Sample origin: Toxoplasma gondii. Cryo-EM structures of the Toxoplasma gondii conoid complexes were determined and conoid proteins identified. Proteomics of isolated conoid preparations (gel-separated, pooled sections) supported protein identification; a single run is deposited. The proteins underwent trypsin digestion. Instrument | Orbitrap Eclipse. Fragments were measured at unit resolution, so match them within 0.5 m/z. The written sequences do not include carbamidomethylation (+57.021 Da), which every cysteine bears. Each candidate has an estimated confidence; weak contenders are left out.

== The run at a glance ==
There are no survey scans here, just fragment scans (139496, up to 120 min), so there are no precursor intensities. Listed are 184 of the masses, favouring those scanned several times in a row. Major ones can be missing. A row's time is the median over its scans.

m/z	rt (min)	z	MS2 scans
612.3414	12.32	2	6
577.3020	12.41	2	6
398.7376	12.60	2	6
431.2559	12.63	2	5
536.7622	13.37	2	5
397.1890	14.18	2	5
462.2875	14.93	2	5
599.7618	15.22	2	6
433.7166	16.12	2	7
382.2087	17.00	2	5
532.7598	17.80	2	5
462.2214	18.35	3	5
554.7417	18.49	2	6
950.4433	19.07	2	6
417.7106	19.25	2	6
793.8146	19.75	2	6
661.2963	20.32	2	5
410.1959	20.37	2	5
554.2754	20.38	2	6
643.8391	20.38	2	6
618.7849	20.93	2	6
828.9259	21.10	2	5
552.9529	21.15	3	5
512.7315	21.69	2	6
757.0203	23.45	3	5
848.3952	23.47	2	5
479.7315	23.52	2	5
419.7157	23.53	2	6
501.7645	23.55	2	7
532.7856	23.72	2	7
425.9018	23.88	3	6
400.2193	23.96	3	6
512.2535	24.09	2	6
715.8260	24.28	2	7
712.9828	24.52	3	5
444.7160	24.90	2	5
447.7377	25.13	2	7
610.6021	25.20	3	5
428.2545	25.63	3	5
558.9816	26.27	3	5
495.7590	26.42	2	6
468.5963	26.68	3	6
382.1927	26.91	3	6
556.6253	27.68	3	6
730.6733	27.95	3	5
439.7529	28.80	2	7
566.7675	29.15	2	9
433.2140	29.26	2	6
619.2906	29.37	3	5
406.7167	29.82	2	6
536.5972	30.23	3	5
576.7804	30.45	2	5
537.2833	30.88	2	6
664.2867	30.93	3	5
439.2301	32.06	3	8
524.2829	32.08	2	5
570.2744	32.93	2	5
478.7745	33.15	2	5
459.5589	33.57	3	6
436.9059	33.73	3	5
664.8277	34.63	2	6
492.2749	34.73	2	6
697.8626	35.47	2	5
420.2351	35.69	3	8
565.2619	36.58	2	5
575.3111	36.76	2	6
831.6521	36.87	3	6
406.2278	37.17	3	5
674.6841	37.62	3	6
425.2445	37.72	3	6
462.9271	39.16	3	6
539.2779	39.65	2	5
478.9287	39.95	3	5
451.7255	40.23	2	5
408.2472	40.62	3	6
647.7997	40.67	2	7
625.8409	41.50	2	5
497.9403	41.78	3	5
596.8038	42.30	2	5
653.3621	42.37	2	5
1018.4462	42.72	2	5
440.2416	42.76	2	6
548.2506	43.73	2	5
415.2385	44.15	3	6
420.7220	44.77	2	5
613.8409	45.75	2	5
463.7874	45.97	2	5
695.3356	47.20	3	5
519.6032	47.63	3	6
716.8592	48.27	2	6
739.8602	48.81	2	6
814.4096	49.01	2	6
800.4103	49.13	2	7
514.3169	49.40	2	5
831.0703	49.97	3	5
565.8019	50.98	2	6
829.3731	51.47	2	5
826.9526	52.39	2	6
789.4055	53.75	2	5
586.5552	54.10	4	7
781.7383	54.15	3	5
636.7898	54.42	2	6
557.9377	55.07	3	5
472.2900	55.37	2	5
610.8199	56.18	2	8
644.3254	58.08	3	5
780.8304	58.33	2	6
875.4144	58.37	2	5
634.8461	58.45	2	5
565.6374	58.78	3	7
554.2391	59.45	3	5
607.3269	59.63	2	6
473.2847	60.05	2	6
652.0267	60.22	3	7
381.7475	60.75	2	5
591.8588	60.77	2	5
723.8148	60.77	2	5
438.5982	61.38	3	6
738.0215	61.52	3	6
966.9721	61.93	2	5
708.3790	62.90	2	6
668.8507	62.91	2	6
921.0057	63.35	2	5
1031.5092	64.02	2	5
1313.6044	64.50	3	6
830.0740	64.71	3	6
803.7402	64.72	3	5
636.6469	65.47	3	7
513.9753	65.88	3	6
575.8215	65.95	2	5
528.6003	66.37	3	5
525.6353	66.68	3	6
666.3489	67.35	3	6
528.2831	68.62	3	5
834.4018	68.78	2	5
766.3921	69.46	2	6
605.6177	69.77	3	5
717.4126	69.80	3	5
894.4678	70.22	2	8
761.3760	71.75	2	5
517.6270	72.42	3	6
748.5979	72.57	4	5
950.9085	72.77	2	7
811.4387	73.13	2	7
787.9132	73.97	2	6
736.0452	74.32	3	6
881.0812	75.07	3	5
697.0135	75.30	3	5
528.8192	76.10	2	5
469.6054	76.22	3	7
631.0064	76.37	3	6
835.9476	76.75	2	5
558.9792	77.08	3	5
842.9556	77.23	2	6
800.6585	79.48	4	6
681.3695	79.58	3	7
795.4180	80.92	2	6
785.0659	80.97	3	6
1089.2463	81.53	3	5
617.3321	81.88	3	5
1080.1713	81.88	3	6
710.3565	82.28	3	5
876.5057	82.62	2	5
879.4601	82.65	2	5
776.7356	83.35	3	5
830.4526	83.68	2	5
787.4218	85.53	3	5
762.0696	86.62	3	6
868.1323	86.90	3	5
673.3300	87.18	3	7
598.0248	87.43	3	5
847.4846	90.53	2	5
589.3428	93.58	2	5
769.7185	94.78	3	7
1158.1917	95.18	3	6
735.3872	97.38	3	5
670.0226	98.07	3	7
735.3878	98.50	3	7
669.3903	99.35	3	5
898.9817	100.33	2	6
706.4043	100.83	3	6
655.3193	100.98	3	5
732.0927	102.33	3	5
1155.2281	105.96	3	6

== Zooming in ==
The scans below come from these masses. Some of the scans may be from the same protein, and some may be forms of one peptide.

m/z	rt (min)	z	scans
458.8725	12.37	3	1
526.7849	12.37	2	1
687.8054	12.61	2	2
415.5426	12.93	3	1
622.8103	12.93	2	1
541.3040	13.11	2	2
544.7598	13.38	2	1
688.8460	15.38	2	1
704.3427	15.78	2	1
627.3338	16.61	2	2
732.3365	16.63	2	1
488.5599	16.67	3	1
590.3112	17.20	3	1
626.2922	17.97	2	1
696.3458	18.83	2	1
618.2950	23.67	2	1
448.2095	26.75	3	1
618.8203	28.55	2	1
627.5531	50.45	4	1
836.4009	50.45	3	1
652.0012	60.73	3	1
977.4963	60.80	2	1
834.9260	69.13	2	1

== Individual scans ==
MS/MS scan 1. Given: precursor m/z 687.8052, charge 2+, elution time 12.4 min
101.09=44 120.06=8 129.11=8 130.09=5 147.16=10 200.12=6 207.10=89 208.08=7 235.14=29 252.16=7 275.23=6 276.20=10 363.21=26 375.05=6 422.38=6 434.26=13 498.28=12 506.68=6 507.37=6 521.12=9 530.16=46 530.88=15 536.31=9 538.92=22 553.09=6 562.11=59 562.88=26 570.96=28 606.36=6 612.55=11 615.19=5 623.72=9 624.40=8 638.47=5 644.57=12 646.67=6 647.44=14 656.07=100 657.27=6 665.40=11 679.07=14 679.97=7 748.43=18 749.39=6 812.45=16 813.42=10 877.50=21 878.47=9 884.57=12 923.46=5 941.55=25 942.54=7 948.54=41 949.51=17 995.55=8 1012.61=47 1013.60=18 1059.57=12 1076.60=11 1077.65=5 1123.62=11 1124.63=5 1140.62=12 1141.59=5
Matches:
1. SFQAEM(ox)ENM(ox)KK (confidence 99%)
Marked peaks: {"147.16": "y1", "275.23": "y2", "422.38": "y3", "536.31": "y4", "665.40": "y5", "812.45": "y6", "941.55": "y7", "1012.61": "y8", "1140.62": "y9", "570.96": "y9++", "644.57": "y10++", "235.14": "b2", "363.21": "b3", "434.26": "b4", "129.11": "y1-H2O", "647.44": "y5-H2O", "923.46": "y7-H2O", "995.55": "y8-NH3", "1123.62": "y9-NH3", "207.10": "a2", "679.07": "prec-H2O++", "120.06": "immonium F", "813.42": "y6 isotope", "942.54": "y7 isotope", "1013.60": "y8 isotope", "1124.63": "y9-NH3 isotope", "1141.59": "y9 isotope"}

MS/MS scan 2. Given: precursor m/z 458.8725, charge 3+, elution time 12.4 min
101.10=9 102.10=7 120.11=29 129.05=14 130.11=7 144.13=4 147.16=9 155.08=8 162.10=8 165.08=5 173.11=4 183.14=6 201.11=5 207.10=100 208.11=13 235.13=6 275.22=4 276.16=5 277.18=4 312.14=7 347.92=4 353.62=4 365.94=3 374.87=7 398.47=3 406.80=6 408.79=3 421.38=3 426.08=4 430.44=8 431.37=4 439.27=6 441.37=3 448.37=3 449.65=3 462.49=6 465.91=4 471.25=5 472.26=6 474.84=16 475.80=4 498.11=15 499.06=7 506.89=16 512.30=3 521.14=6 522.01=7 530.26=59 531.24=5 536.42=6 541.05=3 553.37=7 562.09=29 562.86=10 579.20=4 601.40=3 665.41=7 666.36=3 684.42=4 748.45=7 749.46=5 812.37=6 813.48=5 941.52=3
The same neutral mass as scan 1, in a different charge state and at about the same time. The peaks in common include scan 1's b2, y1, y2, y4, y5, y6 and y7.
Matches:
1. SFQAEM(ox)ENM(ox)KK (confidence 99%)
Marked peaks: {"147.16": "y1", "275.22": "y2", "536.42": "y4", "665.41": "y5", "812.37": "y6", "406.80": "y6++", "941.52": "y7", "471.25": "y7++", "506.89": "y8++", "235.13": "b2", "129.05": "y1-H2O", "207.10": "a2", "498.11": "y8-H2O++ or y8-NH3++", "562.09": "y9-H2O++ or y9-NH3++", "120.11": "immonium F", "666.36": "y5 isotope"}

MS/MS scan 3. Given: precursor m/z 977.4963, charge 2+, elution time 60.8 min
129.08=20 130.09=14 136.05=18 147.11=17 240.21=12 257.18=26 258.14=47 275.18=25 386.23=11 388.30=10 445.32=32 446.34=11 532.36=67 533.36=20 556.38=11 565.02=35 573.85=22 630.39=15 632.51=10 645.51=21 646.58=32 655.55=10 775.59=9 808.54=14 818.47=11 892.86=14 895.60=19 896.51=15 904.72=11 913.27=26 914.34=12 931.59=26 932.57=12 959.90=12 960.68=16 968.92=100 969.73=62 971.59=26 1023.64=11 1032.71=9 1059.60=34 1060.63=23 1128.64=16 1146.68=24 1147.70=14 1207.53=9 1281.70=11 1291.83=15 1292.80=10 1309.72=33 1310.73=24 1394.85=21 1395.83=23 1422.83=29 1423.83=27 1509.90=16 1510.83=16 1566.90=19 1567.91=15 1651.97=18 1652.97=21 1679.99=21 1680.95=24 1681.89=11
Matches:
1. ERQSESTLQSYISGLQK (confidence 99%)
Marked peaks: {"147.11": "y1", "275.18": "y2", "388.30": "y3", "445.32": "y4", "532.36": "y5", "645.51": "y6", "808.54": "y7", "895.60": "y8", "1023.64": "y9", "913.27": "y16++", "630.39": "b5", "818.47": "b7", "931.59": "b8", "1059.60": "b9", "1146.68": "b10", "573.85": "b10++", "1309.72": "b11", "655.55": "b11++", "1422.83": "b12", "1509.90": "b13", "1566.90": "b14", "1679.99": "b15", "257.18": "y2-H2O", "1128.64": "b10-H2O", "565.02": "b10-H2O++", "646.58": "b11-H2O++", "258.14": "a2", "386.23": "a3", "1281.70": "a11", "1394.85": "a12", "1651.97": "y15-NH3 or a15", "968.92": "prec-H2O++", "136.05": "immonium Y", "446.34": "y4 isotope", "533.36": "y5 isotope", "932.57": "b8 isotope", "1060.63": "b9 isotope", "1147.70": "b10 isotope", "1310.73": "b11 isotope", "1423.83": "b12 isotope", "1510.83": "b13 isotope", "1567.91": "b14 isotope", "1680.95": "b15 isotope"}

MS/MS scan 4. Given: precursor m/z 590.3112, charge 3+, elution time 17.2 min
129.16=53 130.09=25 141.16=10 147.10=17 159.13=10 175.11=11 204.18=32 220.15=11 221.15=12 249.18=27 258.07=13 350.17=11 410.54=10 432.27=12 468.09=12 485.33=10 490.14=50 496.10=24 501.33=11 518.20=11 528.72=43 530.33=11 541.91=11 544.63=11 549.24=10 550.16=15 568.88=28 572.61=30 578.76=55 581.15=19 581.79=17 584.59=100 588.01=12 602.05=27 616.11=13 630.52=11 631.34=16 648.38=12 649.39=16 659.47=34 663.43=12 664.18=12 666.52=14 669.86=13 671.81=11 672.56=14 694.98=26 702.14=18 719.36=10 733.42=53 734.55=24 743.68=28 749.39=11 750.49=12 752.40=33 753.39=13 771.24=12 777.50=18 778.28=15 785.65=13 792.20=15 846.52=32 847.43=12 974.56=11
Matches:
1. QHTAEVEKLSQSQVGK (confidence 99%)
Marked peaks: {"147.10": "y1", "204.18": "y2", "518.20": "y5", "733.42": "y7", "846.52": "y8", "974.56": "y9", "602.05": "y11++", "702.14": "y13++", "752.40": "y14++", "669.86": "b12++", "129.16": "y1-H2O", "501.33": "y5-NH3", "249.18": "b2-NH3", "350.17": "b3-NH3", "549.24": "b5-H2O", "648.38": "b6-H2O", "649.39": "b6-NH3", "666.52": "y12++ or b6", "584.59": "prec-H2O+++", "734.55": "y7 isotope", "847.43": "y8 isotope"}

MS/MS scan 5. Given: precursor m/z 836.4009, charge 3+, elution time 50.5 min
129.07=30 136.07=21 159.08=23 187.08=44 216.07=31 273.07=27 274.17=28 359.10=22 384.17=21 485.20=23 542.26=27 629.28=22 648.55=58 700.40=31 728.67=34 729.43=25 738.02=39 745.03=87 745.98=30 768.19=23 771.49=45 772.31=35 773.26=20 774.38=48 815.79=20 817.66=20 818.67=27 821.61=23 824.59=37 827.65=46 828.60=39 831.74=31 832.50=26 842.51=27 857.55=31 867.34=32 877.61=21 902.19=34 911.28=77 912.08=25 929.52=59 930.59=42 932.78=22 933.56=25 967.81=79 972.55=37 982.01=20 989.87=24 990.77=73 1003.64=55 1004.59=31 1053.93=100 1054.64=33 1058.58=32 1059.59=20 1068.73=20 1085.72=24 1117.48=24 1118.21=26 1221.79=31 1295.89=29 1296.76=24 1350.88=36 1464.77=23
Matches:
1. ADSQTALSAAKLEYESAAASHEEK (confidence 99%)
Marked peaks: {"542.26": "y4", "629.28": "y5", "700.40": "y6", "771.49": "y7", "842.51": "y8", "929.52": "y9", "1058.58": "y10", "1221.79": "y11", "1350.88": "y12", "831.74": "y15++", "867.34": "y16++", "911.28": "y17++", "967.81": "y18++", "1053.93": "y20++", "1117.48": "y21++", "187.08": "b2", "274.17": "b3", "774.38": "b8", "745.03": "b22+++", "384.17": "b4-H2O", "485.20": "b5-H2O", "159.08": "a2", "136.07": "immonium Y", "930.59": "y9 isotope", "1059.59": "y10 isotope"}

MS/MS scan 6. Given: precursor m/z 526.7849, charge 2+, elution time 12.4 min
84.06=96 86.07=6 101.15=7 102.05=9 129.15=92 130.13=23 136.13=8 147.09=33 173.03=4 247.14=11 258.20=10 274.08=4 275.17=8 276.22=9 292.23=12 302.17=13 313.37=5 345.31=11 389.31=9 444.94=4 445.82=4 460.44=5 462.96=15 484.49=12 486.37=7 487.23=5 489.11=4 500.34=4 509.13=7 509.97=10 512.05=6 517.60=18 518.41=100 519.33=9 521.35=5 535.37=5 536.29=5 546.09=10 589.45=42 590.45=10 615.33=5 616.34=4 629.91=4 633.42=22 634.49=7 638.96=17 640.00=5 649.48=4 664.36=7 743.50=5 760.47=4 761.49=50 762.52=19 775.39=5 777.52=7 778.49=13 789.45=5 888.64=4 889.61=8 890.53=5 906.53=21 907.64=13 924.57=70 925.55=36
Matches:
1. KYKDELEK (confidence 99%)
Marked peaks: {"147.09": "y1", "276.22": "y2", "389.31": "y3", "518.41": "y4", "633.42": "y5", "761.49": "y6", "924.57": "y7", "462.96": "y7++", "292.23": "b2", "535.37": "b4", "664.36": "b5", "777.52": "b6", "906.53": "b7", "129.15": "y1-H2O", "258.20": "y2-H2O", "500.34": "y4-H2O", "615.33": "y5-H2O", "743.50": "y6-H2O", "275.17": "b2-NH3", "760.47": "b6-NH3", "888.64": "b7-H2O", "889.61": "b7-NH3", "101.15": "a1", "86.07": "immonium L/I", "136.13": "immonium Y", "519.33": "y4 isotope", "634.49": "y5 isotope", "762.52": "y6 isotope", "890.53": "b7-NH3 isotope", "907.64": "b7 isotope", "925.55": "y7 isotope"}

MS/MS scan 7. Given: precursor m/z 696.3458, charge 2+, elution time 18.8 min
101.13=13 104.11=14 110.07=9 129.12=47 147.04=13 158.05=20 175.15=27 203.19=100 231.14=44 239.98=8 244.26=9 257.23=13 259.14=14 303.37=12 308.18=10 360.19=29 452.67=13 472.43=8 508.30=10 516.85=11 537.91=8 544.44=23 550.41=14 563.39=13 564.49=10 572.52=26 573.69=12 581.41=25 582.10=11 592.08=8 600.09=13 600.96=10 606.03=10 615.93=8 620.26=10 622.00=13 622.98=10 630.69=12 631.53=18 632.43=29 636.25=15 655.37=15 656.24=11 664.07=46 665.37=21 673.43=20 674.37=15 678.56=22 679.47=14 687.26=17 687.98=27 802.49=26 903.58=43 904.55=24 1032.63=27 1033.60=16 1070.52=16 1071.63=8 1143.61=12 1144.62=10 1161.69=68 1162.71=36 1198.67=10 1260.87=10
Matches:
1. MVEETEELQKR (confidence 99%)
Marked peaks: {"175.15": "y1", "303.37": "y2", "544.44": "y4", "673.43": "y5", "802.49": "y6", "903.58": "y7", "1032.63": "y8", "516.85": "y8++", "1161.69": "y9", "581.41": "y9++", "231.14": "b2", "360.19": "b3", "1143.61": "y9-H2O", "203.19": "a2", "687.26": "prec-H2O++", "904.55": "y7 isotope", "1033.60": "y8 isotope", "1162.71": "y9 isotope"}

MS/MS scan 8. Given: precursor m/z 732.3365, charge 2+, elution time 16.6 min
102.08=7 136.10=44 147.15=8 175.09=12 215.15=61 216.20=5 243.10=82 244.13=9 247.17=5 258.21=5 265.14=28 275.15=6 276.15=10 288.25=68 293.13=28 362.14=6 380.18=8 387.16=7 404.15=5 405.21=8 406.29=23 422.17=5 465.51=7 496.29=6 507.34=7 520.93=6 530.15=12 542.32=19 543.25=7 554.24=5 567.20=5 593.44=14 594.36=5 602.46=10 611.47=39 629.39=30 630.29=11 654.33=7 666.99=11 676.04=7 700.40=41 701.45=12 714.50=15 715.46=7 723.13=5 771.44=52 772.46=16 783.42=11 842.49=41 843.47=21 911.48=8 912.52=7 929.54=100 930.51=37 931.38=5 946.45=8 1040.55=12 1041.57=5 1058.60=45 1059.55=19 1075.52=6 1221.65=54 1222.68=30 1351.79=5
Against scan 5, the neutral mass is about 1043.52 Da lighter. Shared peaks include scan 5's y4, y5, y6, y7, y8, y9, y10 and y11.
Matches:
1. LEYESAAASHEEK (confidence 99%)
Marked peaks: {"147.15": "y1", "276.15": "y2", "405.21": "y3", "542.32": "y4", "629.39": "y5", "700.40": "y6", "771.44": "y7", "842.49": "y8", "929.54": "y9", "465.51": "y9++", "1058.60": "y10", "1221.65": "y11", "611.47": "y11++", "676.04": "y12++", "243.10": "b2", "406.29": "b3", "258.21": "y2-H2O", "911.48": "y9-H2O", "1040.55": "y10-H2O", "520.93": "y10-H2O++", "602.46": "y11-H2O++", "666.99": "y12-H2O++", "215.15": "a2", "507.34": "a4", "530.15": "y10++ or b10++", "136.10": "immonium Y", "543.25": "y4 isotope", "630.29": "y5 isotope", "701.45": "y6 isotope", "772.46": "y7 isotope", "843.47": "y8 isotope", "930.51": "y9 isotope", "1222.68": "y11 isotope"}

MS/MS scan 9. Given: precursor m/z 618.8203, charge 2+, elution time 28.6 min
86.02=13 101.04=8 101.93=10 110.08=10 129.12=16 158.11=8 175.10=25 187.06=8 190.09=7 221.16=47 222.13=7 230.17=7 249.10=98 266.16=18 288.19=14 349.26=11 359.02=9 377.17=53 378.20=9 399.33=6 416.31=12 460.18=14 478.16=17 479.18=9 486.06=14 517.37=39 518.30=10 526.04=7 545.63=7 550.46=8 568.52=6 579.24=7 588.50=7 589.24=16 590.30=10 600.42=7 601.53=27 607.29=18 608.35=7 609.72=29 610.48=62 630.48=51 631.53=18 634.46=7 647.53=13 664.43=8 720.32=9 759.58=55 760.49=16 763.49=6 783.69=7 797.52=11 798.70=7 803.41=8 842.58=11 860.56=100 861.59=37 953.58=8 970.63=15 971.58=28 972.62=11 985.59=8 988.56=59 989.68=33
Matches:
1. (pyro)-QHQTELTQIR (confidence 99%)
Marked peaks: {"175.10": "y1", "288.19": "y2", "416.31": "y3", "517.37": "y4", "630.48": "y5", "759.58": "y6", "860.56": "y7", "988.56": "y8", "249.10": "b2", "377.17": "b3", "478.16": "b4", "607.29": "b5", "720.32": "b6", "158.11": "y1-NH3", "399.33": "y3-NH3", "971.58": "y8-NH3", "460.18": "b4-H2O", "589.24": "b5-H2O", "803.41": "b7-H2O", "221.16": "a2", "349.26": "a3", "579.24": "a5", "609.72": "prec-H2O++", "86.02": "immonium L/I", "110.08": "immonium H", "378.20": "b3 isotope", "518.30": "y4 isotope", "608.35": "b5 isotope", "631.53": "y5 isotope", "760.49": "y6 isotope", "861.59": "y7 isotope", "972.62": "y8-NH3 isotope", "989.68": "y8 isotope"}

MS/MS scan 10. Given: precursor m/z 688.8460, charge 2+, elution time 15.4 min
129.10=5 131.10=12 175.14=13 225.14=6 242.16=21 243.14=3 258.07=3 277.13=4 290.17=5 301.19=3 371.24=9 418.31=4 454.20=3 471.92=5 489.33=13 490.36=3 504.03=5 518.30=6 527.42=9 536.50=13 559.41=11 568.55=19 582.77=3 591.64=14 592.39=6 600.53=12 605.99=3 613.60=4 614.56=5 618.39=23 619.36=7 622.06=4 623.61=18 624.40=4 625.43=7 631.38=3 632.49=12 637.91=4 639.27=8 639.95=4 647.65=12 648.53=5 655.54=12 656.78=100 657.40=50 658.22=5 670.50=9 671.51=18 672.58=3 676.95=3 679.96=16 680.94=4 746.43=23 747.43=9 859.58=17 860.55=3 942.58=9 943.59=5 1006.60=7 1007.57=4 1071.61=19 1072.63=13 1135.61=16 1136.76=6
Matches:
1. LQEM(ox)LKEANER (confidence 99%)
Marked peaks: {"175.14": "y1", "418.31": "y3", "489.33": "y4", "618.39": "y5", "746.43": "y6", "859.58": "y7", "1006.60": "y8", "1135.61": "y9", "568.55": "y9++", "632.49": "y10++", "242.16": "b2", "371.24": "b3", "518.30": "b4", "631.38": "b5", "559.41": "y9-H2O++", "225.14": "b2-NH3", "942.58": "b8-NH3", "679.96": "prec-H2O++", "619.36": "y5 isotope", "747.43": "y6 isotope", "943.59": "b8-NH3 isotope", "1007.57": "y8 isotope", "1136.76": "y9 isotope"}

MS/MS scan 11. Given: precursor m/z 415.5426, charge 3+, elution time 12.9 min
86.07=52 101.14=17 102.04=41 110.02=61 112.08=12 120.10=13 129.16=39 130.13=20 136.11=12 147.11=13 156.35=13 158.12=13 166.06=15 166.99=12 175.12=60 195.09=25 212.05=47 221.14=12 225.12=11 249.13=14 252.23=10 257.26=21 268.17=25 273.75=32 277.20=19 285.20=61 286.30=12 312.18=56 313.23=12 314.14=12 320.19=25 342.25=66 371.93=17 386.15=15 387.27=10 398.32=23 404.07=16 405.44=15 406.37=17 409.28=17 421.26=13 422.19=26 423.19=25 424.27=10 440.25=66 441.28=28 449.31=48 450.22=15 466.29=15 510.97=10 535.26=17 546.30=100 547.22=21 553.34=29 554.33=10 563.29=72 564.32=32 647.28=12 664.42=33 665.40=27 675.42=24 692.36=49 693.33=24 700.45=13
Matches:
1. RYENELQHR (confidence 99%)
Marked peaks: {"175.12": "y1", "312.18": "y2", "440.25": "y3", "553.34": "y4", "277.20": "y4++", "320.19": "b2", "449.31": "b3", "225.12": "b3++", "563.29": "b4", "692.36": "b5", "158.12": "y1-NH3", "422.19": "y3-H2O", "129.16": "a1", "421.26": "a3", "86.07": "immonium L/I", "110.02": "immonium H", "136.11": "immonium Y", "450.22": "b3 isotope", "554.33": "y4 isotope", "564.32": "b4 isotope", "693.33": "b5 isotope"}

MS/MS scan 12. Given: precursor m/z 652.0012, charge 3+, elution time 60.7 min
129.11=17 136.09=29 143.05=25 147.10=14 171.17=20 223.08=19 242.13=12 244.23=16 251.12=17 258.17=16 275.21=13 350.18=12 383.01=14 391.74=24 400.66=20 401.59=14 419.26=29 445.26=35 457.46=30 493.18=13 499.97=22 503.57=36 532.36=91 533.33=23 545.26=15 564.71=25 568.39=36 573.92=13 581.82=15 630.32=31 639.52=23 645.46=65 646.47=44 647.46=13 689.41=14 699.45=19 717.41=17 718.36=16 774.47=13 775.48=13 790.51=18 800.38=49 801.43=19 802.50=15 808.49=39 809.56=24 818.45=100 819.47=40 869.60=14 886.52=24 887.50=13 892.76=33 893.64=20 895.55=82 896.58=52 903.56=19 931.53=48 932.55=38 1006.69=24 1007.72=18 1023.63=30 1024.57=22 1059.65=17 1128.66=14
Same neutral mass as scan 3, in a different charge state and at about the same time. The peaks in common include scan 3's y1, y2, y4, y5, y6, y7, y8 and y9.
Matches:
1. ERQSESTLQSYISGLQK (confidence 99%)
Marked peaks: {"147.10": "y1", "275.21": "y2", "445.26": "y4", "532.36": "y5", "645.46": "y6", "808.49": "y7", "895.55": "y8", "1023.63": "y9", "251.12": "b4++", "630.32": "b5", "717.41": "b6", "818.45": "b7", "931.53": "b8", "1059.65": "b9", "573.92": "b10++", "699.45": "b6-H2O", "800.38": "b7-H2O", "457.46": "b8-H2O++", "689.41": "a6", "258.17": "a2 or y2-NH3", "136.09": "immonium Y", "533.33": "y5 isotope", "809.56": "y7 isotope", "819.47": "b7 isotope", "896.58": "y8 isotope", "1024.57": "y9 isotope"}

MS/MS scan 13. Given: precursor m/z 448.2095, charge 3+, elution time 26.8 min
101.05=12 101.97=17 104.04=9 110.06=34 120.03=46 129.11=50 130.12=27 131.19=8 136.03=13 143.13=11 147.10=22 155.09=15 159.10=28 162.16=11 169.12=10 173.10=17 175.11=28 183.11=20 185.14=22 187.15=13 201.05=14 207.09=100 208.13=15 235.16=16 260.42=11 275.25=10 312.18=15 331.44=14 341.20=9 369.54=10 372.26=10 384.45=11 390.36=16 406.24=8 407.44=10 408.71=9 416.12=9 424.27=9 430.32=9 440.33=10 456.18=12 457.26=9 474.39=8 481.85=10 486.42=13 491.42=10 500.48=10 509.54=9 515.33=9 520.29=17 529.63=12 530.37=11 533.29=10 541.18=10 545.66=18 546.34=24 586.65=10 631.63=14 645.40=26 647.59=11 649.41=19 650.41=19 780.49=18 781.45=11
Compared with scan 2, this peptide measures about 31.99 Da lighter. The peaks in common include that scan's b2, y1 and y2. Moved by the same mass: scan 2's y6 to 780.49.
Matches:
1. SFQAEMENMKK (confidence 99%)
Marked peaks: {"147.10": "y1", "275.25": "y2", "406.24": "y3", "520.29": "y4", "649.41": "y5", "780.49": "y6", "235.16": "b2", "129.11": "y1-H2O", "207.09": "a2", "104.04": "immonium M", "120.03": "immonium F", "781.45": "y6 isotope"}

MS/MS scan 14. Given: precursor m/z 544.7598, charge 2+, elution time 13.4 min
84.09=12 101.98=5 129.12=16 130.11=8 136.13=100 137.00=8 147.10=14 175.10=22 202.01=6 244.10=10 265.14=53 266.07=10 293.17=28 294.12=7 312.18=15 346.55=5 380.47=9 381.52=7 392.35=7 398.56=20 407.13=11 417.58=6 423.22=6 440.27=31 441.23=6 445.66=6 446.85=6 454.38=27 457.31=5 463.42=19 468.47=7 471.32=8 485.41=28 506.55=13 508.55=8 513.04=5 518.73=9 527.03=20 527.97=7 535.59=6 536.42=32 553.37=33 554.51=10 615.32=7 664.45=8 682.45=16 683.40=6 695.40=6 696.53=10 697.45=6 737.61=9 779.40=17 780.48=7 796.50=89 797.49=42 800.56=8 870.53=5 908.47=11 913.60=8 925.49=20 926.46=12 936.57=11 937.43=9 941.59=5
Relative to scan 11, the neutral mass is about 156.10 Da lighter. Recurring here: that scan's y1, y2, y3 and y4. Moved by the same mass: scan 11's b3 to 293.17 (b2 here), b4 to 407.13 (b3 here).
Matches:
1. YENELQHR (confidence 99%)
Marked peaks: {"175.10": "y1", "312.18": "y2", "440.27": "y3", "553.37": "y4", "682.45": "y5", "796.50": "y6", "925.49": "y7", "463.42": "y7++", "293.17": "b2", "407.13": "b3", "423.22": "y3-NH3", "664.45": "y5-H2O", "779.40": "y6-NH3", "908.47": "y7-NH3", "454.38": "y7-H2O++", "265.14": "a2", "441.23": "y3 isotope", "554.51": "y4 isotope", "683.40": "y5 isotope", "780.48": "y6-NH3 isotope", "797.49": "y6 isotope", "926.46": "y7 isotope"}

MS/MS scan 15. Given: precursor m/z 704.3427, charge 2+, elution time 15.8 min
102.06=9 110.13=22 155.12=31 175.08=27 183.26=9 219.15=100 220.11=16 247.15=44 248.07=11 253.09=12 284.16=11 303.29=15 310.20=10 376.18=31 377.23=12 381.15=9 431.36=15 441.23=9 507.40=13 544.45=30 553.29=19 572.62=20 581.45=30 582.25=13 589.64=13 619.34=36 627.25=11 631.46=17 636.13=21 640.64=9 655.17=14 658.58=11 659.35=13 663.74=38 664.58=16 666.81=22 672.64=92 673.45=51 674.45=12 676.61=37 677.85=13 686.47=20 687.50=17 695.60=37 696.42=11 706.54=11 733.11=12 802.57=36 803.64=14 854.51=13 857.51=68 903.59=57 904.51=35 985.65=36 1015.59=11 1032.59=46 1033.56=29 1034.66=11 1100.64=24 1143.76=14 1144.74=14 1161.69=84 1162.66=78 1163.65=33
Against scan 7, this peptide measures about 15.99 Da heavier. Shared peaks include that scan's y2, y4, y5, y6, y7, y8, y9 and y9++. Moved by the same mass: scan 7's b2 to 247.15, b3 to 376.18.
Matches:
1. M(ox)VEETEELQKR (confidence 99%)
Marked peaks: {"175.08": "y1", "303.29": "y2", "431.36": "y3", "544.45": "y4", "673.45": "y5", "802.57": "y6", "903.59": "y7", "1032.59": "y8", "1161.69": "y9", "581.45": "y9++", "247.15": "b2", "376.18": "b3", "1015.59": "y8-NH3", "219.15": "a2", "695.60": "prec-H2O++", "674.45": "y5 isotope", "803.64": "y6 isotope", "904.51": "y7 isotope", "1033.56": "y8 isotope", "1162.66": "y9 isotope"}

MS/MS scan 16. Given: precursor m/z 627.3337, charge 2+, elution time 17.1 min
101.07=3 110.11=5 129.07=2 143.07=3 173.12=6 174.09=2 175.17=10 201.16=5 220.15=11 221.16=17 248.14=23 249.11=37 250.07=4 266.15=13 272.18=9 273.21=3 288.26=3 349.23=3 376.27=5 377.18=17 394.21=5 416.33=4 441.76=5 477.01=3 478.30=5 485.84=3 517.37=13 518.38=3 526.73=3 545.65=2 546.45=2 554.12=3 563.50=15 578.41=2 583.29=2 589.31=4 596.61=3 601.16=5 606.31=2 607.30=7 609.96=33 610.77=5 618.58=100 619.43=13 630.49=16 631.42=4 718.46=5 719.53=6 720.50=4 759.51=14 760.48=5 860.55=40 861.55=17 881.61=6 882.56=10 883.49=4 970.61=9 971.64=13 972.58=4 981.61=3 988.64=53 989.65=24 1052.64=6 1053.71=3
Compared with scan 9, the neutral mass is about 17.03 Da heavier. The peaks in common include that scan's y1, y2, y3, y4, y5, y6, y7 and y8. Shifted by that mass: scan 9's b2 to 266.15, b3 to 394.21.
Matches:
1. QHQTELTQIR (confidence 99%)
Marked peaks: {"175.17": "y1", "288.26": "y2", "416.33": "y3", "517.37": "y4", "630.49": "y5", "759.51": "y6", "860.55": "y7", "988.64": "y8", "563.50": "y9++", "266.15": "b2", "394.21": "b3", "970.61": "y8-H2O", "971.64": "y8-NH3", "248.14": "b2-H2O", "249.11": "b2-NH3", "376.27": "b3-H2O", "377.18": "b3-NH3", "478.30": "b4-NH3", "606.31": "b5-H2O", "607.30": "b5-NH3", "719.53": "b6-H2O", "101.07": "a1", "618.58": "prec-H2O++", "110.11": "immonium H", "518.38": "y4 isotope", "631.42": "y5 isotope", "760.48": "y6 isotope", "861.55": "y7 isotope", "972.58": "y8-NH3 isotope", "989.65": "y8 isotope"}

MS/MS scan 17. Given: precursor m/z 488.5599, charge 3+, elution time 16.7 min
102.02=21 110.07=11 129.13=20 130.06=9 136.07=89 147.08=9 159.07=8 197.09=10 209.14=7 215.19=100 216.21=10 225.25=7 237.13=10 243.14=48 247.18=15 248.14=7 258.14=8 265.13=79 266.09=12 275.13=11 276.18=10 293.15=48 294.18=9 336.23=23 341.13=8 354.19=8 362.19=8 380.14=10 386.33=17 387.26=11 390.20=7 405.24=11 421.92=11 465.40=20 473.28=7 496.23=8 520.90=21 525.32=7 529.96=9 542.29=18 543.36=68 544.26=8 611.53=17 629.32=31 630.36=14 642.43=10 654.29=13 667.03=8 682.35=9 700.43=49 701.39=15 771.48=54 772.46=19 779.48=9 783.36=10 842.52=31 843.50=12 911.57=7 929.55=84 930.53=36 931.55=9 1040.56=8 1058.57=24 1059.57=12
The same neutral mass as scan 8, in a different charge state and at about the same time. Shared peaks include scan 8's y5, y6, y7, y8, y9, y9++, y10 and y11++.
Matches:
1. LEYESAAASHEEK (confidence 99%)
Marked peaks: {"147.08": "y1", "405.24": "y3", "542.29": "y4", "629.32": "y5", "700.43": "y6", "771.48": "y7", "386.33": "y7++", "842.52": "y8", "421.92": "y8++", "929.55": "y9", "465.40": "y9++", "1058.57": "y10", "529.96": "y10++", "611.53": "y11++", "243.14": "b2", "525.32": "y4-NH3", "911.57": "y9-H2O", "1040.56": "y10-H2O", "667.03": "y12-H2O++", "225.25": "b2-H2O", "215.19": "a2", "258.14": "y7+++ or y2-H2O", "110.07": "immonium H", "136.07": "immonium Y", "630.36": "y5 isotope", "701.39": "y6 isotope", "772.46": "y7 isotope", "843.50": "y8 isotope", "930.53": "y9 isotope"}

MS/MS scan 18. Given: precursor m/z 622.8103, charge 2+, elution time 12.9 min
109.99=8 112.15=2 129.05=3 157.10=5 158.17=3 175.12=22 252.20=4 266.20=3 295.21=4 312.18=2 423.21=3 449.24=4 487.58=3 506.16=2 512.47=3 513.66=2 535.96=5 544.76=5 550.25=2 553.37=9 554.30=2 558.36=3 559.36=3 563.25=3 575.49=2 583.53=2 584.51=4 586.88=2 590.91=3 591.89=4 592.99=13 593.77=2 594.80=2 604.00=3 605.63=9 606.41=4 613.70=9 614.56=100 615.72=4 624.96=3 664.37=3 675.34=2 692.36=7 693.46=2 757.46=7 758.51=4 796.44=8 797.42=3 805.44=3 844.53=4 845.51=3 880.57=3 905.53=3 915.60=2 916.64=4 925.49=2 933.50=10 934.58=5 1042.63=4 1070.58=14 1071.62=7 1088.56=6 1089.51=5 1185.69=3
The same neutral mass as scan 11, in a different charge state and at about the same time. Recurring here: that scan's b3, b4, b5, y1, y2 and y4.
Matches:
1. RYENELQHR (confidence 99%)
Marked peaks: {"175.12": "y1", "312.18": "y2", "553.37": "y4", "796.44": "y6", "925.49": "y7", "1088.56": "y8", "544.76": "y8++", "449.24": "b3", "563.25": "b4", "692.36": "b5", "805.44": "b6", "933.50": "b7", "1070.58": "b8", "157.10": "y1-H2O", "295.21": "y2-NH3", "423.21": "y3-NH3", "675.34": "b5-NH3", "905.53": "a7", "613.70": "prec-H2O++", "109.99": "immonium H", "554.30": "y4 isotope", "693.46": "b5 isotope", "797.42": "y6 isotope", "934.58": "b7 isotope", "1089.51": "y8 isotope"}

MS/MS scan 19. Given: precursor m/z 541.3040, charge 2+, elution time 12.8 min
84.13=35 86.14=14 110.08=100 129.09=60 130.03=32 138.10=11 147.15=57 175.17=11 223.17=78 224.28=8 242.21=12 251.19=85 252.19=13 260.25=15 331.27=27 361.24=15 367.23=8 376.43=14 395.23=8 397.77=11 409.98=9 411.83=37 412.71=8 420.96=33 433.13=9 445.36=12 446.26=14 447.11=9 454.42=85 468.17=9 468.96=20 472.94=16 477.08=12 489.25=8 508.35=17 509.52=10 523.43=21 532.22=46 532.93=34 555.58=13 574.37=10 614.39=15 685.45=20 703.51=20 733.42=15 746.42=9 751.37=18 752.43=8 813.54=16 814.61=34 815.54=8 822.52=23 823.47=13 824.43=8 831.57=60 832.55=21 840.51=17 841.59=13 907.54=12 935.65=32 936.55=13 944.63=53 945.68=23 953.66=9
Matches:
1. HLQEKDALK (confidence 99%)
Marked peaks: {"147.15": "y1", "260.25": "y2", "331.27": "y3", "446.26": "y4", "574.37": "y5", "703.51": "y6", "831.57": "y7", "944.63": "y8", "472.94": "y8++", "251.19": "b2", "508.35": "b4", "751.37": "b6", "376.43": "b6++", "822.52": "b7", "411.83": "b7++", "935.65": "b8", "129.09": "y1-H2O", "242.21": "y2-H2O", "685.45": "y6-H2O", "813.54": "y7-H2O", "361.24": "b3-H2O", "733.42": "b6-H2O", "223.17": "a2", "907.54": "a8", "532.22": "prec-H2O++", "86.14": "immonium L/I", "752.43": "b6 isotope", "823.47": "b7 isotope", "832.55": "y7 isotope", "936.55": "b8 isotope", "945.68": "y8 isotope"}

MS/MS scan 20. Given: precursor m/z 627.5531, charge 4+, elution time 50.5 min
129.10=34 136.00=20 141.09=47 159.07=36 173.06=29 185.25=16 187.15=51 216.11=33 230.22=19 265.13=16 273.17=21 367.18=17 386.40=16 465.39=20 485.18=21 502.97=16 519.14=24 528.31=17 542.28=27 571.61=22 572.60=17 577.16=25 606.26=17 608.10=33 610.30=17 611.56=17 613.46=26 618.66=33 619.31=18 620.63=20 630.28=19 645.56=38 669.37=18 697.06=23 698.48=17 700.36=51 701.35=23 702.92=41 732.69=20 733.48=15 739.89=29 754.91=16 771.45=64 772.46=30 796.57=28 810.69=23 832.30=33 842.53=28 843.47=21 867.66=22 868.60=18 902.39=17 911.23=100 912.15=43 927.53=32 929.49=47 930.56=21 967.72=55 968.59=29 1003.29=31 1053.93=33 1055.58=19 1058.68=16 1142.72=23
The same neutral mass as scan 5, at another charge and at about the same time. Shared peaks include scan 5's y7, y8, y9, y10, y16++, y17++, y18++ and y20++.
Matches:
1. ADSQTALSAAKLEYESAAASHEEK (confidence 99%)
Marked peaks: {"542.28": "y4", "700.36": "y6", "771.45": "y7", "386.40": "y7++", "842.53": "y8", "929.49": "y9", "465.39": "y9++", "1058.68": "y10", "611.56": "y11++", "732.69": "y13++", "796.57": "y14++", "832.30": "y15++", "867.66": "y16++", "911.23": "y17++", "608.10": "y17+++", "967.72": "y18++", "645.56": "y18+++", "1003.29": "y19++", "1053.93": "y20++", "702.92": "y20+++", "187.15": "b2", "129.10": "y1-H2O", "485.18": "b5-H2O", "159.07": "a2", "669.37": "b7-H2O or y19+++", "136.00": "immonium Y", "701.35": "y6 isotope", "772.46": "y7 isotope", "930.56": "y9 isotope"}

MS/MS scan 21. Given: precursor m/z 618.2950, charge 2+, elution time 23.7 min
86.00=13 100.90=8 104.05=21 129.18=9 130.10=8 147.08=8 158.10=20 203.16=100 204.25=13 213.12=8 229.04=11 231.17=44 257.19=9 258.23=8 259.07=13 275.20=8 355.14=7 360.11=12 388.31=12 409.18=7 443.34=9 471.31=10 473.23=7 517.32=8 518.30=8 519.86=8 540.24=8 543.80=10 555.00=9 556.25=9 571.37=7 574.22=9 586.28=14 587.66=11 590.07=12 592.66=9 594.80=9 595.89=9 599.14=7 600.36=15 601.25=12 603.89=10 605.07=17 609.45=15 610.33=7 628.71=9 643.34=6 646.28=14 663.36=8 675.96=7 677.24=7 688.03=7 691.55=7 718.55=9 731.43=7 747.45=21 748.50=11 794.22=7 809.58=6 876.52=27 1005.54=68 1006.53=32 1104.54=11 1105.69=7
Against scan 7, the neutral mass is about 156.10 Da lighter. Recurring here: scan 7's b2 and b3. Moved by the same mass: that scan's y2 to 147.08 (y1 here), y4 to 388.31 (y3 here), y5 to 517.32 (y4 here), y6 to 646.28 (y5 here), y7 to 747.45 (y6 here).
Matches:
1. MVEETEELQK (confidence 99%)
Marked peaks: {"147.08": "y1", "275.20": "y2", "388.31": "y3", "517.32": "y4", "646.28": "y5", "747.45": "y6", "876.52": "y7", "1005.54": "y8", "1104.54": "y9", "231.17": "b2", "360.11": "b3", "129.18": "y1-H2O", "257.19": "y2-H2O", "213.12": "b2-H2O", "471.31": "b4-H2O", "203.16": "a2", "609.45": "prec-H2O++", "86.00": "immonium L/I", "748.50": "y6 isotope", "1006.53": "y8 isotope", "1105.69": "y9 isotope"}

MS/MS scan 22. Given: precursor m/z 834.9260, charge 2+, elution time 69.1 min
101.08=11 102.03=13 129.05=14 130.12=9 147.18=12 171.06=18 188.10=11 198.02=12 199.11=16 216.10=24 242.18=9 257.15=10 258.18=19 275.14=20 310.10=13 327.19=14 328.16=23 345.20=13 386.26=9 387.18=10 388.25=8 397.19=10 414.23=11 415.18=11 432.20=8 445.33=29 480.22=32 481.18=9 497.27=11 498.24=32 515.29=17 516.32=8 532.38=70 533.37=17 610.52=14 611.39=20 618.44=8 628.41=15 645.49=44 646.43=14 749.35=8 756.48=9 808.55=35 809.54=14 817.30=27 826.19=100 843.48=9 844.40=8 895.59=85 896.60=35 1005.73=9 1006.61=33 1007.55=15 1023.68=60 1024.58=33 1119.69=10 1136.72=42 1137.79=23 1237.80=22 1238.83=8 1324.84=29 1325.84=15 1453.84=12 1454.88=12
Compared with scan 3, this peptide measures about 285.14 Da lighter. The peaks in common include scan 3's y1, y2, y4, y5, y6, y7, y8 and y9. Moved by the same mass: scan 3's b5 to 345.20 (b3 here), b8 to 646.43 (b6 here).
Matches:
1. QSESTLQSYISGLQK (confidence 99%)
Marked peaks: {"147.18": "y1", "275.14": "y2", "445.33": "y4", "532.38": "y5", "645.49": "y6", "808.55": "y7", "895.59": "y8", "1023.68": "y9", "1136.72": "y10", "1237.80": "y11", "1324.84": "y12", "1453.84": "y13", "216.10": "b2", "345.20": "b3", "432.20": "b4", "646.43": "b6", "257.15": "y2-H2O", "199.11": "b2-NH3", "327.19": "b3-H2O", "328.16": "b3-NH3", "414.23": "b4-H2O", "415.18": "b4-NH3", "515.29": "b5-H2O", "756.48": "b7-H2O", "843.48": "b8-H2O", "101.08": "a1", "188.10": "a2", "618.44": "a6", "628.41": "b6-H2O or y6-NH3", "1006.61": "b9-H2O or y9-NH3", "1119.69": "y10-NH3 or b10-H2O", "826.19": "prec-H2O++", "809.54": "y7 isotope", "896.60": "y8 isotope", "1137.79": "y10 isotope", "1238.83": "y11 isotope", "1325.84": "y12 isotope", "1454.88": "y13 isotope"}

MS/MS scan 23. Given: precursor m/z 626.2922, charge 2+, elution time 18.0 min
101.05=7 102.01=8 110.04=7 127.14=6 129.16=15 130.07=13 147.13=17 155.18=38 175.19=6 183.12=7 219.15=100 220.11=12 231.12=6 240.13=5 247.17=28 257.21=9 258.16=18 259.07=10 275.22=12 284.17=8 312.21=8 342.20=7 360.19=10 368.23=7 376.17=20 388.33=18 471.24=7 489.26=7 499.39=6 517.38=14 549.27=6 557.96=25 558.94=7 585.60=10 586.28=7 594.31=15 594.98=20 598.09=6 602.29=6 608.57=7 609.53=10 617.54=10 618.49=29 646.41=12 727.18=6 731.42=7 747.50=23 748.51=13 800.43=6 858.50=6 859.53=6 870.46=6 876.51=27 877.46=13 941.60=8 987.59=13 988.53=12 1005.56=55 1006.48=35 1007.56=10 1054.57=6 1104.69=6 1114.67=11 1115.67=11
Compared with scan 21, the neutral mass is about 15.99 Da heavier. Shared peaks include that scan's y2, y3, y4, y5, y6, y7, y8 and y9. Shifted by that mass: scan 21's b2 to 247.17, b3 to 376.17.
Matches:
1. M(ox)VEETEELQK (confidence 99%)
Marked peaks: {"147.13": "y1", "275.22": "y2", "388.33": "y3", "517.38": "y4", "646.41": "y5", "747.50": "y6", "876.51": "y7", "1005.56": "y8", "1104.69": "y9", "247.17": "b2", "376.17": "b3", "129.16": "y1-H2O", "257.21": "y2-H2O", "258.16": "y2-NH3", "499.39": "y4-H2O", "858.50": "y7-H2O", "987.59": "y8-H2O", "219.15": "a2", "617.54": "prec-H2O++", "748.51": "y6 isotope", "877.46": "y7 isotope", "1006.48": "y8 isotope"}

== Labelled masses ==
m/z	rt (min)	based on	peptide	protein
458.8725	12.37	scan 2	SFQAEM(ox)ENM(ox)KK	Uncharacterized protein (A0A7J6K6Q1)
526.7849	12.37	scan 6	KYKDELEK	Uncharacterized protein (A0A7J6K6Q1)
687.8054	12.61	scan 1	SFQAEM(ox)ENM(ox)KK	Uncharacterized protein (A0A7J6K6Q1)
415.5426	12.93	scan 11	RYENELQHR	Uncharacterized protein (A0A7J6K6Q1)
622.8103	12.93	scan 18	RYENELQHR	Uncharacterized protein (A0A7J6K6Q1)
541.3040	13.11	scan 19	HLQEKDALK	Uncharacterized protein (A0A7J6K6Q1)
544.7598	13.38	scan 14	YENELQHR	Uncharacterized protein (A0A7J6K6Q1)
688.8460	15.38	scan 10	LQEM(ox)LKEANER	Uncharacterized protein (A0A7J6K6Q1)
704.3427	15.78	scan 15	M(ox)VEETEELQKR	Uncharacterized protein (A0A7J6K6Q1)
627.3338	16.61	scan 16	QHQTELTQIR	Uncharacterized protein (A0A7J6K6Q1)
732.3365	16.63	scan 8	LEYESAAASHEEK	Uncharacterized protein (A0A7J6K6Q1)
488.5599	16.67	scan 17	LEYESAAASHEEK	Uncharacterized protein (A0A7J6K6Q1)
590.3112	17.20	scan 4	QHTAEVEKLSQSQVGK	Uncharacterized protein (A0A7J6K6Q1)
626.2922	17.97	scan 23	M(ox)VEETEELQK	Uncharacterized protein (A0A7J6K6Q1)
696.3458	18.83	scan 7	MVEETEELQKR	Uncharacterized protein (A0A7J6K6Q1)
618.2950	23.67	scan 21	MVEETEELQK	Uncharacterized protein (A0A7J6K6Q1)
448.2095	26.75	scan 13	SFQAEMENMKK	Uncharacterized protein (A0A7J6K6Q1)
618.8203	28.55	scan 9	(pyro)-QHQTELTQIR	Uncharacterized protein (A0A7J6K6Q1)
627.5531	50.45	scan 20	ADSQTALSAAKLEYESAAASHEEK	Uncharacterized protein (A0A7J6K6Q1)
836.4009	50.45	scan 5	ADSQTALSAAKLEYESAAASHEEK	Uncharacterized protein (A0A7J6K6Q1)
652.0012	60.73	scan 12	ERQSESTLQSYISGLQK	Uncharacterized protein (A0A7J6K6Q1)
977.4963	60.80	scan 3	ERQSESTLQSYISGLQK	Uncharacterized protein (A0A7J6K6Q1)
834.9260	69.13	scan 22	QSESTLQSYISGLQK	Uncharacterized protein (A0A7J6K6Q1)

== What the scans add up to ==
- Scans 1, 2, 3, 4, 5, 6, 7, 8, 9, 10, 11, 12, 13, 14, 15, 16, 17, 18, 19, 20, 21, 22 and 23: 14 peptides of Uncharacterized protein (TGRH88_028020, A0A7J6K6Q1). These scans cover residues 1423-1430, 1435-1451, 1495-1503, 1509-1527, 1542-1552, 1580-1600, 1638-1661 and 1690-1705 of its 2595 residues.